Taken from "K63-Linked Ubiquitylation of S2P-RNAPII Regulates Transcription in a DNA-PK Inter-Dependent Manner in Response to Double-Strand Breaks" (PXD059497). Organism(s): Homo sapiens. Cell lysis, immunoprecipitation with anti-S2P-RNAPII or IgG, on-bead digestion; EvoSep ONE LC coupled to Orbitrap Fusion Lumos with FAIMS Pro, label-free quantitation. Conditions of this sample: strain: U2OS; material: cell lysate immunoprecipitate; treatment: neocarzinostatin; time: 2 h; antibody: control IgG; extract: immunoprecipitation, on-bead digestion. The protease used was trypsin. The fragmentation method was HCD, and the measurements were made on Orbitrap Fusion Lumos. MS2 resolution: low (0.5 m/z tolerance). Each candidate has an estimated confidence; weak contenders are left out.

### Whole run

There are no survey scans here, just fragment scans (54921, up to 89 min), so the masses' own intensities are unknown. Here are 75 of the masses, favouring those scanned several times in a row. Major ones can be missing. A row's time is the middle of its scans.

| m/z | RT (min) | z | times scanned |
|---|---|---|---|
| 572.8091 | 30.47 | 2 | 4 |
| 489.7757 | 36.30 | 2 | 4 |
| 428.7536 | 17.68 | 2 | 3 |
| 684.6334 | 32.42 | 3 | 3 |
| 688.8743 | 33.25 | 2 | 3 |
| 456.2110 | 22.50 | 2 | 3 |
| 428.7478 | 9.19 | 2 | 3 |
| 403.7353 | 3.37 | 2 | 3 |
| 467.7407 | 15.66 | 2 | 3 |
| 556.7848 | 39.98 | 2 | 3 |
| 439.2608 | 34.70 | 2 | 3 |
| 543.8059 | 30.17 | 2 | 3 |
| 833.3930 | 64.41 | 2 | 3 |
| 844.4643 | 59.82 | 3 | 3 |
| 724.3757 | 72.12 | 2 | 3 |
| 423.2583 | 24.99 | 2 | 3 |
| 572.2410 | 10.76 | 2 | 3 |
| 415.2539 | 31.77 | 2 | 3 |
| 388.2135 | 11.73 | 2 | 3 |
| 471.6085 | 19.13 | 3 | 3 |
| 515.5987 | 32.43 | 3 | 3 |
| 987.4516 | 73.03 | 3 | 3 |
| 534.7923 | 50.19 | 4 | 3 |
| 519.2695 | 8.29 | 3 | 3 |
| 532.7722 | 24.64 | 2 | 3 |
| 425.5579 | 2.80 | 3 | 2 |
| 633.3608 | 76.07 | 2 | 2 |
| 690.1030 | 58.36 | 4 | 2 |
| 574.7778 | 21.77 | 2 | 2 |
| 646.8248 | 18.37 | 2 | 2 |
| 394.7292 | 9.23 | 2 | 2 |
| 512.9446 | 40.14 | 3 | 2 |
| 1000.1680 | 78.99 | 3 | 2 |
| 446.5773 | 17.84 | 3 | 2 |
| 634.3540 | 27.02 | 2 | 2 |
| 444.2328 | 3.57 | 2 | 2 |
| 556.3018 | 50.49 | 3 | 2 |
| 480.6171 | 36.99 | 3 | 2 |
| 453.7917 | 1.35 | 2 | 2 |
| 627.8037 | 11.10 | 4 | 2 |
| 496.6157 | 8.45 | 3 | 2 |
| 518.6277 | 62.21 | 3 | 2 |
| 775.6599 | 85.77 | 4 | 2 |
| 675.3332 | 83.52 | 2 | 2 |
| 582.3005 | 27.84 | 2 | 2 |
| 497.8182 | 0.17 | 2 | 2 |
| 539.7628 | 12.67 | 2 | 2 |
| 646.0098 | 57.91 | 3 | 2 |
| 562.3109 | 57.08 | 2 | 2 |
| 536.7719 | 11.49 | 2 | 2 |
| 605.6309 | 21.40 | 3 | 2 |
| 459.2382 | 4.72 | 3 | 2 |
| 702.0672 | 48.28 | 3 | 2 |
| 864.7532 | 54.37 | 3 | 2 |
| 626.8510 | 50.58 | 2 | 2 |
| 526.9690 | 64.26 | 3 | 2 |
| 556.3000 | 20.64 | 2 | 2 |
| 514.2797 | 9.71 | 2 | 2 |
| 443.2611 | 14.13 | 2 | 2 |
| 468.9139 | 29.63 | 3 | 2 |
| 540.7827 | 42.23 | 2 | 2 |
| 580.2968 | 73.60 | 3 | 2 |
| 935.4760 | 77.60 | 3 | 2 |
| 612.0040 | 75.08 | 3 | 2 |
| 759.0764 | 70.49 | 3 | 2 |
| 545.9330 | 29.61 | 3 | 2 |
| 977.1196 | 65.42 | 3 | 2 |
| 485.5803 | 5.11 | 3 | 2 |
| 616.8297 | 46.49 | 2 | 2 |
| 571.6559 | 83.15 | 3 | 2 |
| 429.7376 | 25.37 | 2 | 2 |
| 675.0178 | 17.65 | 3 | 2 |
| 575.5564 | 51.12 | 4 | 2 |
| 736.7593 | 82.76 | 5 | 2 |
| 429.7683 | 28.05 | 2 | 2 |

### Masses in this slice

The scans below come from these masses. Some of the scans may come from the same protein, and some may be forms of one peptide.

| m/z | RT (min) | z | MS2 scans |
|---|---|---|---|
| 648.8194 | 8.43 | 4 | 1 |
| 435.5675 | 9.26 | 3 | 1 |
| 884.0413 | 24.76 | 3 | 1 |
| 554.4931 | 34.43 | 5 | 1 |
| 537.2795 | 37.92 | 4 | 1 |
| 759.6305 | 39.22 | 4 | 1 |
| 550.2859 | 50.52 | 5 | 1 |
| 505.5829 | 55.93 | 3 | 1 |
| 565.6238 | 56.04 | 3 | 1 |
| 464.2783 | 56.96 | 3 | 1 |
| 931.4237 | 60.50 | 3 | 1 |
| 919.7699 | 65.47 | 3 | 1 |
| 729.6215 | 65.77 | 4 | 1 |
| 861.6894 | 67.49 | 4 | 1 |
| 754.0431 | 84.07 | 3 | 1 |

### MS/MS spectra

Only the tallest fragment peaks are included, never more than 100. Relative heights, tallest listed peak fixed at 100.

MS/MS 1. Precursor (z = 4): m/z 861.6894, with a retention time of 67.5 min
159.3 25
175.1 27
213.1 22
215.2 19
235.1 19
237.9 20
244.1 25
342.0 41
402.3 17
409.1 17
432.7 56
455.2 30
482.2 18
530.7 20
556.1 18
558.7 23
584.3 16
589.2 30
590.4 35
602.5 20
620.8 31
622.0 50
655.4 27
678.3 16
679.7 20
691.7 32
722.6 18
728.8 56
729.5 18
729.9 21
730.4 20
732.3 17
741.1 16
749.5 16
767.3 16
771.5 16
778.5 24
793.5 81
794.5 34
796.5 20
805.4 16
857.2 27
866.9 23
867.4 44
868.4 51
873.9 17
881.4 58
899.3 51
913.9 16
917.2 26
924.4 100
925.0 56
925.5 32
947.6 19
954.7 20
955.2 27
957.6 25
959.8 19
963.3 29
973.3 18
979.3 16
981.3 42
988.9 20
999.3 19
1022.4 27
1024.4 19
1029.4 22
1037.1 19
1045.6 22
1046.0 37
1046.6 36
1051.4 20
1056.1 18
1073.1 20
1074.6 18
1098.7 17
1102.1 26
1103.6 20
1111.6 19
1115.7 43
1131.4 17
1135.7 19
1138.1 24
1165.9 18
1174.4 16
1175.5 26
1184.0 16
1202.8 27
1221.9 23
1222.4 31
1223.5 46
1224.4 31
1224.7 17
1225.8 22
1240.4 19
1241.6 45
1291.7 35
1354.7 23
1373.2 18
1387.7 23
Proposed peptide: EPSLRDSNPDEIEIDFETLKPTTLRELER at M+1 99%
Protein: Bromodomain-containing protein 3 (BRD3, Q15059)
Peak identities:
| m/z | ion |
|---|---|
| 175.1 | y1 |
| 620.8 | b11 2+ |
| 622.0 | y10 2+ |
| 793.5 | y13 2+ |
| 857.2 | precursor-H2O 4+ |
| 867.4 | y14 2+ |
| 899.3 | b8 |
| 924.4 | y15 2+ |
| 981.3 | y16 2+ |
| 1046.0 | y17 2+ |
| 1102.1 | y18 2+ |
| 1111.6 | b10 |
| 1222.4 | b11-H2O |
| 1240.4 | b11 |
| 1373.2 | y23 2+ |

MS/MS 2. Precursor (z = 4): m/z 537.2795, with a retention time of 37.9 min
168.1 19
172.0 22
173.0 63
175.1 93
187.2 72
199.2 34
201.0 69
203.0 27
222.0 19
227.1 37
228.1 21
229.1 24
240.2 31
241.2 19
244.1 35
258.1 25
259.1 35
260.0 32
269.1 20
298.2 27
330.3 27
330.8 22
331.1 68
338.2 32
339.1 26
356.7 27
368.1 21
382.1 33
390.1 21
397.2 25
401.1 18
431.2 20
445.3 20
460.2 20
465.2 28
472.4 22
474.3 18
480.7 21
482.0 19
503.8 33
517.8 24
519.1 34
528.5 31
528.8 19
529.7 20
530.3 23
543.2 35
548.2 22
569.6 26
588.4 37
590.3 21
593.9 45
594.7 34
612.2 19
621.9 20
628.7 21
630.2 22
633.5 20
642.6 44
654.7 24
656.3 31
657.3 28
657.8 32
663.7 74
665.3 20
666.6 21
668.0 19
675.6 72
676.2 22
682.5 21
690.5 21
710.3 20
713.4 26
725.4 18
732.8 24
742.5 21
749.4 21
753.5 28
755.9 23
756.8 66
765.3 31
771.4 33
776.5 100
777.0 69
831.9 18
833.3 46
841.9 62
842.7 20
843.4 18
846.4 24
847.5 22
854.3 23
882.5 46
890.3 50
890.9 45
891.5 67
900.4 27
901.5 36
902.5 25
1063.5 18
Proposed peptide: VPGLPMSDQYVKLEEERR 99%
Protein: AP-3 complex subunit delta-1 (AP3D1, O14617)
Peak identities:
| m/z | ion |
|---|---|
| 175.1 | y1 |
| 331.1 | y2 |
| 460.2 | y3 |
| 675.6 | y10 2+ |
| 682.5 | b7 |
| 776.5 | y12 2+ |
| 841.9 | y13 2+ |
| 890.3 | y14 2+ |

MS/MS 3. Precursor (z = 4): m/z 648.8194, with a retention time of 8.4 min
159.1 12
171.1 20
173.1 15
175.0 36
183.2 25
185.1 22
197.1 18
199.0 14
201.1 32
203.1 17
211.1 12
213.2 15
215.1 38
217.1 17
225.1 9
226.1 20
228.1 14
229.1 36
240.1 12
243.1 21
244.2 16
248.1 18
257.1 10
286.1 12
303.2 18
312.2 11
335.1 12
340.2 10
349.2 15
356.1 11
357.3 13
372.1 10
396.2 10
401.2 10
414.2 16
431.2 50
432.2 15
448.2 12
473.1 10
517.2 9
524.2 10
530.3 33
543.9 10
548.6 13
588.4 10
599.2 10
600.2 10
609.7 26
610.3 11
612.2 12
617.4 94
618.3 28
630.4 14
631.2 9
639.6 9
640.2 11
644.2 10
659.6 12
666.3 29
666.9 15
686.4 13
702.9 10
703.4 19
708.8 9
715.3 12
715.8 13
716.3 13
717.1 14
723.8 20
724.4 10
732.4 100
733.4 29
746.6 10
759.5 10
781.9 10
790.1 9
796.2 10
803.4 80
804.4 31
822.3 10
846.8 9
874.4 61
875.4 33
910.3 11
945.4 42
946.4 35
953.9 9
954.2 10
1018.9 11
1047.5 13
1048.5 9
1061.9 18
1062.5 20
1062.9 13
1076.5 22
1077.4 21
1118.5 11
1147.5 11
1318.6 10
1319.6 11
Proposed peptide: KVELSESEEDKGGKMAAADSVQQR 99%
Protein: Serine/arginine repetitive matrix protein 1 (SRRM1, Q8IYB3)
Peak identities:
| m/z | ion |
|---|---|
| 175.0 | y1 |
| 211.1 | b2-NH3 |
| 228.1 | b2 |
| 286.1 | y2-NH3 |
| 303.2 | y2 |
| 340.2 | b3-NH3 |
| 414.2 | y3-NH3 |
| 431.2 | y3 |
| 432.2 | y3 iso1 |
| 530.3 | y4 |
| 617.4 | y5 |
| 618.3 | y5 iso1 |
| 666.3 | b12 2+ |
| 686.4 | b6 |
| 732.4 | y6 |
| 733.4 | y6 iso1 |
| 803.4 | y7 |
| 804.4 | y7 iso1 |
| 874.4 | y8 |
| 875.4 | y8 iso1 |
| 910.3 | y17 2+ |
| 945.4 | y9 |
| 954.2 | y18 2+ |
| 1061.9 | y20 2+ |
| 1076.5 | y10 |
| 1118.5 | y21 2+ or a10 |
| 1318.6 | y13 |

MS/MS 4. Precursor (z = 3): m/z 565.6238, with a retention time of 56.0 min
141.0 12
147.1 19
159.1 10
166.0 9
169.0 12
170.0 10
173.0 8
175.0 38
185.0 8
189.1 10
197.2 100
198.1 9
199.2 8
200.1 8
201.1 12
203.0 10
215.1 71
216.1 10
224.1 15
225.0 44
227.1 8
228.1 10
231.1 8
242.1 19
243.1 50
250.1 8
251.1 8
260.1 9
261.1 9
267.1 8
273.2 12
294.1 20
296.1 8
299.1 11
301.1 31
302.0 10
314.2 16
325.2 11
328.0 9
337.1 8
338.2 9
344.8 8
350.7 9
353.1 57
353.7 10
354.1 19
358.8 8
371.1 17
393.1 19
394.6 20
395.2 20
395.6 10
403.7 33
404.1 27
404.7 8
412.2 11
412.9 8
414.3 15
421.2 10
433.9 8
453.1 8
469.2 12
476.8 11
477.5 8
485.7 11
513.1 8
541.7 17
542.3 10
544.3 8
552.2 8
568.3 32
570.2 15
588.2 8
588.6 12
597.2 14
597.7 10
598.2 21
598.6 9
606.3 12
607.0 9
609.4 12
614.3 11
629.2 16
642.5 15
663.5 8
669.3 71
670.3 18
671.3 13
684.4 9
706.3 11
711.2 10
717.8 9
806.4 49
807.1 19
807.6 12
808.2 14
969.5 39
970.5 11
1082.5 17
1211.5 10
Proposed peptide: ELQLELYHTVMYR 99%
Protein: Chromodomain-helicase-DNA-binding protein 5 (CHD5, Q8TDI0)
Peak identities:
| m/z | ion |
|---|---|
| 175.0 | y1 |
| 215.1 | a2 |
| 225.0 | b2-H2O |
| 243.1 | b2 |
| 338.2 | y2 |
| 353.1 | b3-H2O |
| 371.1 | b3 |
| 403.7 | y6 2+ |
| 469.2 | y3 |
| 485.7 | y7 2+ |
| 541.7 | y8 2+ |
| 568.3 | y4 |
| 606.3 | y9 2+ |
| 669.3 | y5 |
| 670.3 | y5 iso1 |
| 806.4 | y6 |
| 969.5 | y7 |
| 970.5 | y7 iso1 |
| 1082.5 | y8 |
| 1211.5 | y9 |

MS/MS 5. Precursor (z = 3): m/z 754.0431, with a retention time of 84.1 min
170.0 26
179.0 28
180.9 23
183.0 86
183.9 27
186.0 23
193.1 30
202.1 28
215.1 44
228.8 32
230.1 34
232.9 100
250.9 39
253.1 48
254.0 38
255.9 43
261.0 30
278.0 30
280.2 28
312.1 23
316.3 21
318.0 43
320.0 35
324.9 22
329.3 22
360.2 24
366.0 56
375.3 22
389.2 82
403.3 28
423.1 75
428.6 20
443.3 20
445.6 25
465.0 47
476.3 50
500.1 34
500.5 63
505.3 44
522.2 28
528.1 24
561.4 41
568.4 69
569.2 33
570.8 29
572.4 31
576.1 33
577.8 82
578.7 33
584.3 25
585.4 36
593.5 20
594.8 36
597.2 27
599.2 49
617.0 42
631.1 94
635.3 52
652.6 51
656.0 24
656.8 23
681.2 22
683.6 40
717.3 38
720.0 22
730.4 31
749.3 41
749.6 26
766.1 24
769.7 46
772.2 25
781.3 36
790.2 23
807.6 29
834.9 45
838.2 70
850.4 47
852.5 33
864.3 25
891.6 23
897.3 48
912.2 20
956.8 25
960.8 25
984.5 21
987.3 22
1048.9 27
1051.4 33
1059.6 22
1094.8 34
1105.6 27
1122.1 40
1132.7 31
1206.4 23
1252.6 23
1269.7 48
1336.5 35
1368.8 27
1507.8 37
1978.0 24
Proposed peptide: GPGPGGIVNYNQMPLGPYVTDI at M+1 65%
Protein: Chromodomain-helicase-DNA-binding protein 5 (CHD5, Q8TDI0), if the peptide is right
Peak identities:
| m/z | ion |
|---|---|
| 366.0 | b5 |
| 375.3 | b9 2+ |
| 423.1 | b6 |
| 577.8 | b12 2+ |
| 635.3 | b8 |
| 749.3 | b9 |
| 912.2 | b10 |
| 956.8 | b19 2+ |
| 1105.6 | y10 |

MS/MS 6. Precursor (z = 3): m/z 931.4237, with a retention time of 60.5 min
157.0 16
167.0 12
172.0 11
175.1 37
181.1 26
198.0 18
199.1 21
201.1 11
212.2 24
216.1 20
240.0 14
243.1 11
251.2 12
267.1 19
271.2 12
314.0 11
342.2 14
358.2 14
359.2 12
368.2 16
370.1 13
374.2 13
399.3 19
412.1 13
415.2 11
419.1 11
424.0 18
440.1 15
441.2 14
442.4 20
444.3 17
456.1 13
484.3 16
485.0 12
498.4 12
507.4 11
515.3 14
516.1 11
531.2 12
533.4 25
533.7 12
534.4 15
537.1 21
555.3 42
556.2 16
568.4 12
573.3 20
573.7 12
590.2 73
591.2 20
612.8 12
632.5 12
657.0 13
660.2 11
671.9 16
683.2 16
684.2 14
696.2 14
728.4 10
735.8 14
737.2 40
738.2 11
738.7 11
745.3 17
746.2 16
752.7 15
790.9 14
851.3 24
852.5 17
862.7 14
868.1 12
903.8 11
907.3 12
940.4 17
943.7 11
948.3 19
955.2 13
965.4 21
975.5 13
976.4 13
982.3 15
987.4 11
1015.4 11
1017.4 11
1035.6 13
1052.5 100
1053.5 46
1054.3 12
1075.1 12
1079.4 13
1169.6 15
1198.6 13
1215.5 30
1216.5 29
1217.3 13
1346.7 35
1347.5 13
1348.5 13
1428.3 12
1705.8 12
Proposed peptide: AGDPTIQQGAFGSSQMYSNNFGPNFR at M+1 98%
Protein: Chromodomain-helicase-DNA-binding protein 5 (CHD5, Q8TDI0)
Peak identities:
| m/z | ion |
|---|---|
| 157.0 | y1-H2O |
| 175.1 | y1 |
| 216.1 | a3 |
| 267.1 | y4 2+ |
| 424.0 | b5-H2O |
| 515.3 | y4-H2O |
| 533.4 | y4 |
| 537.1 | b6-H2O |
| 555.3 | b6 |
| 556.2 | b6 iso1 |
| 590.2 | y5 |
| 591.2 | y5 iso1 |
| 683.2 | b7 |
| 737.2 | y6 |
| 738.2 | y6 iso1 |
| 851.3 | y7 |
| 948.3 | y8-NH3 |
| 965.4 | y8 |
| 1052.5 | y9 |
| 1053.5 | y9 iso1 |
| 1169.6 | b23-H2O 2+ |
| 1215.5 | y10 |
| 1216.5 | y10 iso1 |
| 1346.7 | y11 |
| 1347.5 | y11 iso1 |
| 1705.8 | y15 |

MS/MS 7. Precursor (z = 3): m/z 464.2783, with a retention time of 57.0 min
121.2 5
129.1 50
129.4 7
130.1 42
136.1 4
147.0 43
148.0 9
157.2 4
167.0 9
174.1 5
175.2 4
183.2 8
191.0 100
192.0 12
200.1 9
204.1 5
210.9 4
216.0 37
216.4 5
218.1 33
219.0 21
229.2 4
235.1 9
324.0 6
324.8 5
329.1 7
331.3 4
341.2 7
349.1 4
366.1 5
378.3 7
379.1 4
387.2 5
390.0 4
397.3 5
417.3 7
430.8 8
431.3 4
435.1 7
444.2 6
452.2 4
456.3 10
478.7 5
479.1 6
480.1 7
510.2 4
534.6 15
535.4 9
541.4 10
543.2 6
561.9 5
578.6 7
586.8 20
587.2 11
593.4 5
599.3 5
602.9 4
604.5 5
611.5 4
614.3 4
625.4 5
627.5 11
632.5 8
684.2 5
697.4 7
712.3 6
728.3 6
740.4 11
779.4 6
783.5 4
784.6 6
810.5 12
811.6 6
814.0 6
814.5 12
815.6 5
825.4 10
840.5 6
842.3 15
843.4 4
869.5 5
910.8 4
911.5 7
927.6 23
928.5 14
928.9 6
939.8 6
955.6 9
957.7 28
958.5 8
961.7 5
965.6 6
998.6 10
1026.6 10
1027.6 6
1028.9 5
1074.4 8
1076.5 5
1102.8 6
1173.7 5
Proposed peptide: AFSQFLRPLIAK 99%
Protein: Chromodomain-helicase-DNA-binding protein 5 (CHD5, Q8TDI0)
Peak identities:
| m/z | ion |
|---|---|
| 129.1 | y1-H2O |
| 147.0 | y1 |
| 191.0 | a2 |
| 200.1 | y2-H2O |
| 218.1 | y2 |
| 444.2 | y4 |
| 541.4 | y5 |
| 586.8 | y10 2+ |
| 697.4 | y6 |
| 810.5 | y7 |
| 811.6 | y7 iso1 |
| 957.7 | y8 |
| 958.5 | y8 iso1 |
| 1173.7 | b10 |

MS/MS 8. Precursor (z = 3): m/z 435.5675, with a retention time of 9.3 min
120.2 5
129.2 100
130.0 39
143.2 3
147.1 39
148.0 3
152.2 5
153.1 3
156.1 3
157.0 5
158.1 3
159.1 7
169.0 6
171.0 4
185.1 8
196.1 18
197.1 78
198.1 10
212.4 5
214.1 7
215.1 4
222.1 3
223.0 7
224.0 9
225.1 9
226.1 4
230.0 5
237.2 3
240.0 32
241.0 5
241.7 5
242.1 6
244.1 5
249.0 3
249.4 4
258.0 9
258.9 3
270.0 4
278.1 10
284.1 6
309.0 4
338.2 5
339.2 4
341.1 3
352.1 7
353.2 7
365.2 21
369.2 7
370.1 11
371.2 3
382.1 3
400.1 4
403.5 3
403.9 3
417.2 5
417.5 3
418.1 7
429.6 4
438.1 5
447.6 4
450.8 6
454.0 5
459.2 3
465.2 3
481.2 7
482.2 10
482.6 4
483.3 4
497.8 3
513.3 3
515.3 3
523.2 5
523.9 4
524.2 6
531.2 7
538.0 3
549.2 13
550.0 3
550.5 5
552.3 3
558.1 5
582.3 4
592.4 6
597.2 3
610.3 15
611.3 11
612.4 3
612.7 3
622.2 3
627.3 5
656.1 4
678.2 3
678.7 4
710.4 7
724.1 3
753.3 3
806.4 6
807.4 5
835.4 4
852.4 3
Proposed peptide: QIEQEKLASMK 98%
Protein: Serine/arginine repetitive matrix protein 1 (SRRM1, Q8IYB3)
Peak identities:
| m/z | ion |
|---|---|
| 129.2 | y1-H2O |
| 147.1 | y1 |
| 224.0 | b2-H2O |
| 242.1 | b2 |
| 278.1 | y2 |
| 365.2 | y3 |
| 370.1 | b6-H2O 2+ or b6-NH3 2+ |
| 482.2 | b4-NH3 |
| 549.2 | y5 |
| 610.3 | b5-H2O |
| 806.4 | y7 |

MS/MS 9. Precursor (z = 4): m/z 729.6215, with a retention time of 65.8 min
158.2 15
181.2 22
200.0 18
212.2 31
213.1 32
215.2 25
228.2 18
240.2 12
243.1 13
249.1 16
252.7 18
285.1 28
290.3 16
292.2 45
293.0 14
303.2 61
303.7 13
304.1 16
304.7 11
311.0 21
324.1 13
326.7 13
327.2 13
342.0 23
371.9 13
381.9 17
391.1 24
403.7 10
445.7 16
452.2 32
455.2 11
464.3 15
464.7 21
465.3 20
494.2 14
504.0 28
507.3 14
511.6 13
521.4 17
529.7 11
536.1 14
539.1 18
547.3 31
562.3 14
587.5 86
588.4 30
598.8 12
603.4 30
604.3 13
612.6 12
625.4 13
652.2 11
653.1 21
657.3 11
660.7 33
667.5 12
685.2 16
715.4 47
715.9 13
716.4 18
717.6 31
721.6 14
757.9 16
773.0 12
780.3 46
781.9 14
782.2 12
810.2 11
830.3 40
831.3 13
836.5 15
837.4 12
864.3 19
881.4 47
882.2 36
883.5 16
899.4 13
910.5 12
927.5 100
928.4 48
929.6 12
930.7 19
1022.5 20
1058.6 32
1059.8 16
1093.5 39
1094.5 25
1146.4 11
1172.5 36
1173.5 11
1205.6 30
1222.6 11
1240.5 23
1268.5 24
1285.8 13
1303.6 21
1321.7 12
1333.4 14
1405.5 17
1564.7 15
Proposed peptide: EPSLRDSNPDEIEIDFETLKPTTLR 99%
Protein: Bromodomain-containing protein 3 (BRD3, Q15059)
Peak identities:
| m/z | ion |
|---|---|
| 292.2 | b5 2+ |
| 465.3 | y8 2+ |
| 587.5 | y5 |
| 588.4 | y5 iso1 |
| 603.4 | y10 2+ |
| 660.7 | y11 2+ |
| 715.4 | y6 |
| 717.6 | y12 2+ |
| 781.9 | y13 2+ |
| 830.3 | y21 3+ |
| 881.4 | b8-H2O |
| 899.4 | b8 |
| 929.6 | y8 or b16 2+ |
| 1058.6 | y9 |
| 1093.5 | b10-H2O |
| 1094.5 | b10-H2O iso1 |
| 1205.6 | y10 |
| 1222.6 | b11-H2O |
| 1240.5 | b11 |
| 1303.6 | y11-NH3 |

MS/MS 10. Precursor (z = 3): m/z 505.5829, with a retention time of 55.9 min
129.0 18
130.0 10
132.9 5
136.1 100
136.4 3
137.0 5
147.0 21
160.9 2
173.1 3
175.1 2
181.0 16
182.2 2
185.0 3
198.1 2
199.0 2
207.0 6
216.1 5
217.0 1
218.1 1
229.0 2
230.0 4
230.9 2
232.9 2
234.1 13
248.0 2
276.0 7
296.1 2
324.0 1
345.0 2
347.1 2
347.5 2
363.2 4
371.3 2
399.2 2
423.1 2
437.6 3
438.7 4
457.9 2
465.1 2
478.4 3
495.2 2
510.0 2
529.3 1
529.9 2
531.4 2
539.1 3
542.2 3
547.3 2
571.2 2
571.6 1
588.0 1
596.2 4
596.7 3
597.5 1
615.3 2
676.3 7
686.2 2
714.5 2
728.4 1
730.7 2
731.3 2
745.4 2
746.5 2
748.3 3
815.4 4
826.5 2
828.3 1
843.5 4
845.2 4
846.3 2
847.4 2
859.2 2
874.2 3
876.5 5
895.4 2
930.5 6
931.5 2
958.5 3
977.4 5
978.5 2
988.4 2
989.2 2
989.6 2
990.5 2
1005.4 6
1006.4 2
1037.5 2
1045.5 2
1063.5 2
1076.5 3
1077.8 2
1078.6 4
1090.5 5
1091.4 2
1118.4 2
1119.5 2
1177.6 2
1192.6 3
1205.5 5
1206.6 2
Proposed peptide: YC(+57.02)DSILREMLSK 99%
Protein: Bromodomain-containing protein 3 (BRD3, Q15059)
Peak identities:
| m/z | ion |
|---|---|
| 129.0 | y1-H2O |
| 136.1 | immonium Y |
| 147.0 | y1 |
| 216.1 | y2-H2O |
| 234.1 | y2 |
| 438.7 | y7 2+ |
| 478.4 | y4 |
| 495.2 | y8 2+ |
| 596.2 | y10 2+ |
| 876.5 | y7 |
| 1076.5 | y9 |

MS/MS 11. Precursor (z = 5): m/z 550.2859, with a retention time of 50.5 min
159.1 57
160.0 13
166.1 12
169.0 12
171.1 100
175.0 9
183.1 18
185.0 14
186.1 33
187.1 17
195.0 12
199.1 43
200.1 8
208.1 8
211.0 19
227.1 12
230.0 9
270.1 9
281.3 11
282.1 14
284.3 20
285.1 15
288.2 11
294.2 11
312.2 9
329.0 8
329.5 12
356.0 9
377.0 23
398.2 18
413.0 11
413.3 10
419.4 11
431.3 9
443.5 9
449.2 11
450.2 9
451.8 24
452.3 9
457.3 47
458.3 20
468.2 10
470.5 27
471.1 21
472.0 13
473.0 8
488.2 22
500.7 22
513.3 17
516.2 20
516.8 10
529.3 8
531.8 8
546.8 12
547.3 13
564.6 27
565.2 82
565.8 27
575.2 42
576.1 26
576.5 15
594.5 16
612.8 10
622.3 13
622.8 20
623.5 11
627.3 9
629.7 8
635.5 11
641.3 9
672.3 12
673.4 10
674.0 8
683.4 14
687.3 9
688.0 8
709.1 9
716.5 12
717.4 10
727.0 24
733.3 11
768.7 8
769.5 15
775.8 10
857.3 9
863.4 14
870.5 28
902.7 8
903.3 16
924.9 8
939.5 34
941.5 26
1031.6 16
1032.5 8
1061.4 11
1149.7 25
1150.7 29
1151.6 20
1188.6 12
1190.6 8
Proposed peptide: GKVLIDIREYWMDPEGEMKPGRK 99%
Protein: Activated RNA polymerase II transcriptional coactivator p15 (SUB1, P53999)
Peak identities:
| m/z | ion |
|---|---|
| 159.1 | immonium W |
| 186.1 | b2 |
| 398.2 | b4 |
| 457.3 | y4 |
| 458.3 | y4 iso1 |
| 565.2 | y10 2+ |
| 575.2 | y14 3+ |
| 594.5 | b10 2+ |
| 622.3 | y11 2+ |
| 716.5 | y6 |
| 902.7 | y8 |
| 1031.6 | y9 |
| 1032.5 | y9 iso1 |

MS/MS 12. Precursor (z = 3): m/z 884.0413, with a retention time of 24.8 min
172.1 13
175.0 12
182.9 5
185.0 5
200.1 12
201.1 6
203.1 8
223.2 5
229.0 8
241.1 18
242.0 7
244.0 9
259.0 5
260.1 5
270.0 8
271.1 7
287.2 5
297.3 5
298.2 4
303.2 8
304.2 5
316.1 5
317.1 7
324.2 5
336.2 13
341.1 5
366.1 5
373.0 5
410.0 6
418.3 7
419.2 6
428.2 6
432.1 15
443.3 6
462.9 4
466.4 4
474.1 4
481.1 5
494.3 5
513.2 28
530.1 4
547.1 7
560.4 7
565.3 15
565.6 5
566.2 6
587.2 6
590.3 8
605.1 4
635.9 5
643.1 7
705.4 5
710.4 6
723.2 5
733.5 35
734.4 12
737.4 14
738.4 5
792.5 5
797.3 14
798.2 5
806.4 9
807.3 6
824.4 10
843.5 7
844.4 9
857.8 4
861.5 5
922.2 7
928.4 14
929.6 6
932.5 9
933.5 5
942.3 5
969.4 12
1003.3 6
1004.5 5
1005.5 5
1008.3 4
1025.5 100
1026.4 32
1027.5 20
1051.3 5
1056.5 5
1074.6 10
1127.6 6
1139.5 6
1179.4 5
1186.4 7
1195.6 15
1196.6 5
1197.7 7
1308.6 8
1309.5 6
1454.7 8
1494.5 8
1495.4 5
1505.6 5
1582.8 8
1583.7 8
Proposed peptide: QASASYDSEEEEEGLPMSYDEKR 99%
Protein: Bromodomain-containing protein 3 (BRD3, Q15059)
Peak identities:
| m/z | ion |
|---|---|
| 172.1 | a2 |
| 175.0 | y1 |
| 200.1 | b2 |
| 259.0 | a3 |
| 270.0 | b3-NH3 |
| 287.2 | b3 |
| 303.2 | y2 |
| 341.1 | b4-NH3 |
| 428.2 | b5-NH3 |
| 432.1 | y3 |
| 513.2 | y8 2+ |
| 710.4 | y5 |
| 723.2 | b7 |
| 797.3 | y6 |
| 798.2 | y6 iso1 |
| 928.4 | y7 |
| 1025.5 | y8 |
| 1026.4 | y8 iso1 |
| 1051.3 | b10-NH3 |
| 1179.4 | b11-H2O |
| 1195.6 | y10 |
| 1196.6 | y10 iso1 |
| 1494.5 | b14-H2O |
| 1495.4 | b14-H2O iso1 |
| 1582.8 | y13 |
| 1583.7 | y13 iso1 |

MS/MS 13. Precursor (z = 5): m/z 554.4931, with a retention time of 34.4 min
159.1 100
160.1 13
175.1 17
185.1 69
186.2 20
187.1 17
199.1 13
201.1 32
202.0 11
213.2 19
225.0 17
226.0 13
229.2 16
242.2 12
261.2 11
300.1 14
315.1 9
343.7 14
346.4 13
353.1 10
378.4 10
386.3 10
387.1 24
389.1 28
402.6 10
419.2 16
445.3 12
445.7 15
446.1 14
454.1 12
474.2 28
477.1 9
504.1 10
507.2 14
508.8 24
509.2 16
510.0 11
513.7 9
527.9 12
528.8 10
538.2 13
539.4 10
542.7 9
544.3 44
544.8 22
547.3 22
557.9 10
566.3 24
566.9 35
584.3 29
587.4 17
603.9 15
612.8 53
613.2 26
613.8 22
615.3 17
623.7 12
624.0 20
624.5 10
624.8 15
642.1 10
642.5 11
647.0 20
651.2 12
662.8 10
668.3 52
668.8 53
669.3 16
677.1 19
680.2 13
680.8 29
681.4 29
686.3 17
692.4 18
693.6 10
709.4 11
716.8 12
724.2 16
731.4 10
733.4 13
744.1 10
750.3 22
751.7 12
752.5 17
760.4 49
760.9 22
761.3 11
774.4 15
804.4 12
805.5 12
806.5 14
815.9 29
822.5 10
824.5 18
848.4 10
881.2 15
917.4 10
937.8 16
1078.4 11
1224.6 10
Proposed peptide: SVQSHKDLILQC(+57.02)LDDKDESIRLR 99%
Protein: AP-3 complex subunit delta-1 (AP3D1, O14617)
Peak identities:
| m/z | ion |
|---|---|
| 159.1 | a2 |
| 175.1 | y1 |
| 315.1 | b3 |
| 760.4 | y12 2+ |
| 824.5 | y13 2+ |
| 881.2 | y14 2+ |

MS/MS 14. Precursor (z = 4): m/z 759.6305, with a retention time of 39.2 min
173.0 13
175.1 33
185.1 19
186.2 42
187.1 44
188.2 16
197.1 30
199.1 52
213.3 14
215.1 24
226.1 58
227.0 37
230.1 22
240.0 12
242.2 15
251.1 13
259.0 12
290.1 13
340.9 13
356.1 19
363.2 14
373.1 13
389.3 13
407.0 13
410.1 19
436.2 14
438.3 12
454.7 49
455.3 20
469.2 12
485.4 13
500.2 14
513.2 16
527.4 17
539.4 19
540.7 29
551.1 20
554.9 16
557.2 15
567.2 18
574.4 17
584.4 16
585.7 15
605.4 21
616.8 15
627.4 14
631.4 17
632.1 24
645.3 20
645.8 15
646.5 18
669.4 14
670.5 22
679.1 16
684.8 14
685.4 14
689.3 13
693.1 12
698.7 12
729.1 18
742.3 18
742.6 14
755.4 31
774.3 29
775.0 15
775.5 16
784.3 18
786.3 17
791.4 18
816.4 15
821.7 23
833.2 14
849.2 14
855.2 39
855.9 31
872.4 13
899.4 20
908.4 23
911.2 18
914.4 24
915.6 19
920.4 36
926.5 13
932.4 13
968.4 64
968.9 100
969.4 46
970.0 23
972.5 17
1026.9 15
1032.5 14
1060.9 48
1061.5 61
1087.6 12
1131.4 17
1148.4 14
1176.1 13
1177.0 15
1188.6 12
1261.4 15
Proposed peptide: KLTLTQMVGKPEELEEEGDVEEGYRR 99%
Protein: DNA repair endonuclease XPF (ERCC4, Q92889)
Peak identities:
| m/z | ion |
|---|---|
| 175.1 | y1 |
| 242.2 | b2 |
| 438.3 | b4-H2O |
| 454.7 | y7 2+ |
| 539.4 | b5-H2O |
| 551.1 | y4 or b10 2+ |
| 557.2 | b5 |
| 685.4 | b6 |
| 755.4 | precursor-H2O 4+ |
| 791.4 | y6-H2O or y13 2+ |
| 816.4 | b7 |
| 855.2 | y14 2+ |
| 908.4 | y7 |
| 920.4 | y15 2+ |
| 968.9 | y16 2+ |
| 972.5 | b9 |
| 1032.5 | y17 2+ |
| 1060.9 | y18 2+ |
| 1176.1 | y20 2+ |

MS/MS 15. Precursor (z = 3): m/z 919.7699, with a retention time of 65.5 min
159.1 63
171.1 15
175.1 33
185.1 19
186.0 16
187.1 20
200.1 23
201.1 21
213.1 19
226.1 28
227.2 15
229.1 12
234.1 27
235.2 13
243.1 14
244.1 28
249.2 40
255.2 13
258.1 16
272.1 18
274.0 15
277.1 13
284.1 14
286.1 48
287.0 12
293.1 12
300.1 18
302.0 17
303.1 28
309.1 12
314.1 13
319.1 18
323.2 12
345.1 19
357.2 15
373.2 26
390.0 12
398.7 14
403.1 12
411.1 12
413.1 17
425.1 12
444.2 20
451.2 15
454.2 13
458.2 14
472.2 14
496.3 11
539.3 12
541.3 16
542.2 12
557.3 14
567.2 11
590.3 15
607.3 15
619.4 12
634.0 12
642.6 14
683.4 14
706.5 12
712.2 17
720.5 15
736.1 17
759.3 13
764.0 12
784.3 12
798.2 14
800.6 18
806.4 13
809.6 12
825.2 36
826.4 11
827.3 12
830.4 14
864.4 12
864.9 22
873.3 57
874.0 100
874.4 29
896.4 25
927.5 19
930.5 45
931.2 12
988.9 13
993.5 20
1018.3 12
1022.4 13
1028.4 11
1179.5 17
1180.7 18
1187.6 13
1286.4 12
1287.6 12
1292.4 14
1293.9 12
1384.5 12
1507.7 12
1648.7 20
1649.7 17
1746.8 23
Proposed peptide: VADWLAQNNPPQMLWERTEEDSK 99%
Protein: Centrosomal protein of 170 kDa (CEP170, Q5SW79)
Peak identities:
| m/z | ion |
|---|---|
| 159.1 | immonium W |
| 171.1 | b2 |
| 175.1 | y3 2+ |
| 234.1 | y2 |
| 258.1 | a3 |
| 286.1 | b3 |
| 454.2 | b4-H2O |
| 472.2 | b4 |
| 567.2 | b5-H2O |
| 590.3 | y5-NH3 or y9 2+ |
| 607.3 | y5 |
| 712.2 | y11 2+ |
| 784.3 | b7 |
| 825.2 | y13 2+ |
| 864.4 | y7 |
| 873.3 | y14 2+ |
| 930.5 | y15 2+ |
| 993.5 | y8 |
| 1179.5 | y9 |
| 1292.4 | y10 |
| 1648.7 | y13 |
| 1649.7 | y13 iso1 |

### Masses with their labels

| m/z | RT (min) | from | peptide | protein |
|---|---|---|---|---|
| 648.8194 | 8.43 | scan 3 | KVELSESEEDKGGKMAAADSVQQR | SRRM1 |
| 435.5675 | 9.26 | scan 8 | QIEQEKLASMK | SRRM1 |
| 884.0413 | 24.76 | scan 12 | QASASYDSEEEEEGLPMSYDEKR | BRD3 |
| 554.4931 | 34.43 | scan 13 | SVQSHKDLILQC(+57.02)LDDKDESIRLR | AP3D1 |
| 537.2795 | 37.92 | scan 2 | VPGLPMSDQYVKLEEERR | AP3D1 |
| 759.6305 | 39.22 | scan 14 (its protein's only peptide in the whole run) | KLTLTQMVGKPEELEEEGDVEEGYRR | ERCC4 (rests on one peptide) |
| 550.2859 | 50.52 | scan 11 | GKVLIDIREYWMDPEGEMKPGRK | SUB1 |
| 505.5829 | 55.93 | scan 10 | YC(+57.02)DSILREMLSK | BRD3 |
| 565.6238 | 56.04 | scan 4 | ELQLELYHTVMYR | CHD5 |
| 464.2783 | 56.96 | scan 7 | AFSQFLRPLIAK | CHD5 |
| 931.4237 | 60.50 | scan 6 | AGDPTIQQGAFGSSQMYSNNFGPNFR at M+1 | CHD5 |
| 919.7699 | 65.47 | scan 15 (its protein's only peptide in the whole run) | VADWLAQNNPPQMLWERTEEDSK | CEP170 (rests on one peptide) |
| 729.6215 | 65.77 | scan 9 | EPSLRDSNPDEIEIDFETLKPTTLR | BRD3 |
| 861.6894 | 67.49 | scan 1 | EPSLRDSNPDEIEIDFETLKPTTLRELER at M+1 | BRD3 |
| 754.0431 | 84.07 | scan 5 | GPGPGGIVNYNQMPLGPYVTDI at M+1 (uncertain) | CHD5, if the peptide is right |

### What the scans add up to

- Scans 1, 9, 10 and 12: 4 peptides of Bromodomain-containing protein 3 (BRD3, Q15059). These scans cover residues 314-325, 556-578 and 603-631 of its 726 residues.
- Scans 2 and 13: 2 peptides of AP-3 complex subunit delta-1 (AP3D1, O14617). These scans cover residues 337-359 and 715-732 of its 1153 residues.
- Scans 3 and 8: 2 peptides of Serine/arginine repetitive matrix protein 1 (SRRM1, Q8IYB3). These scans cover residues 135-145 and 459-482 of its 904 residues.
- Scans 4, 6 and 7: 3 peptides of Chromodomain-helicase-DNA-binding protein 5 (CHD5, Q8TDI0). These scans cover residues 163-174, 528-540 and 1907-1932 of its 1954 residues. Scan 5 may belong here too.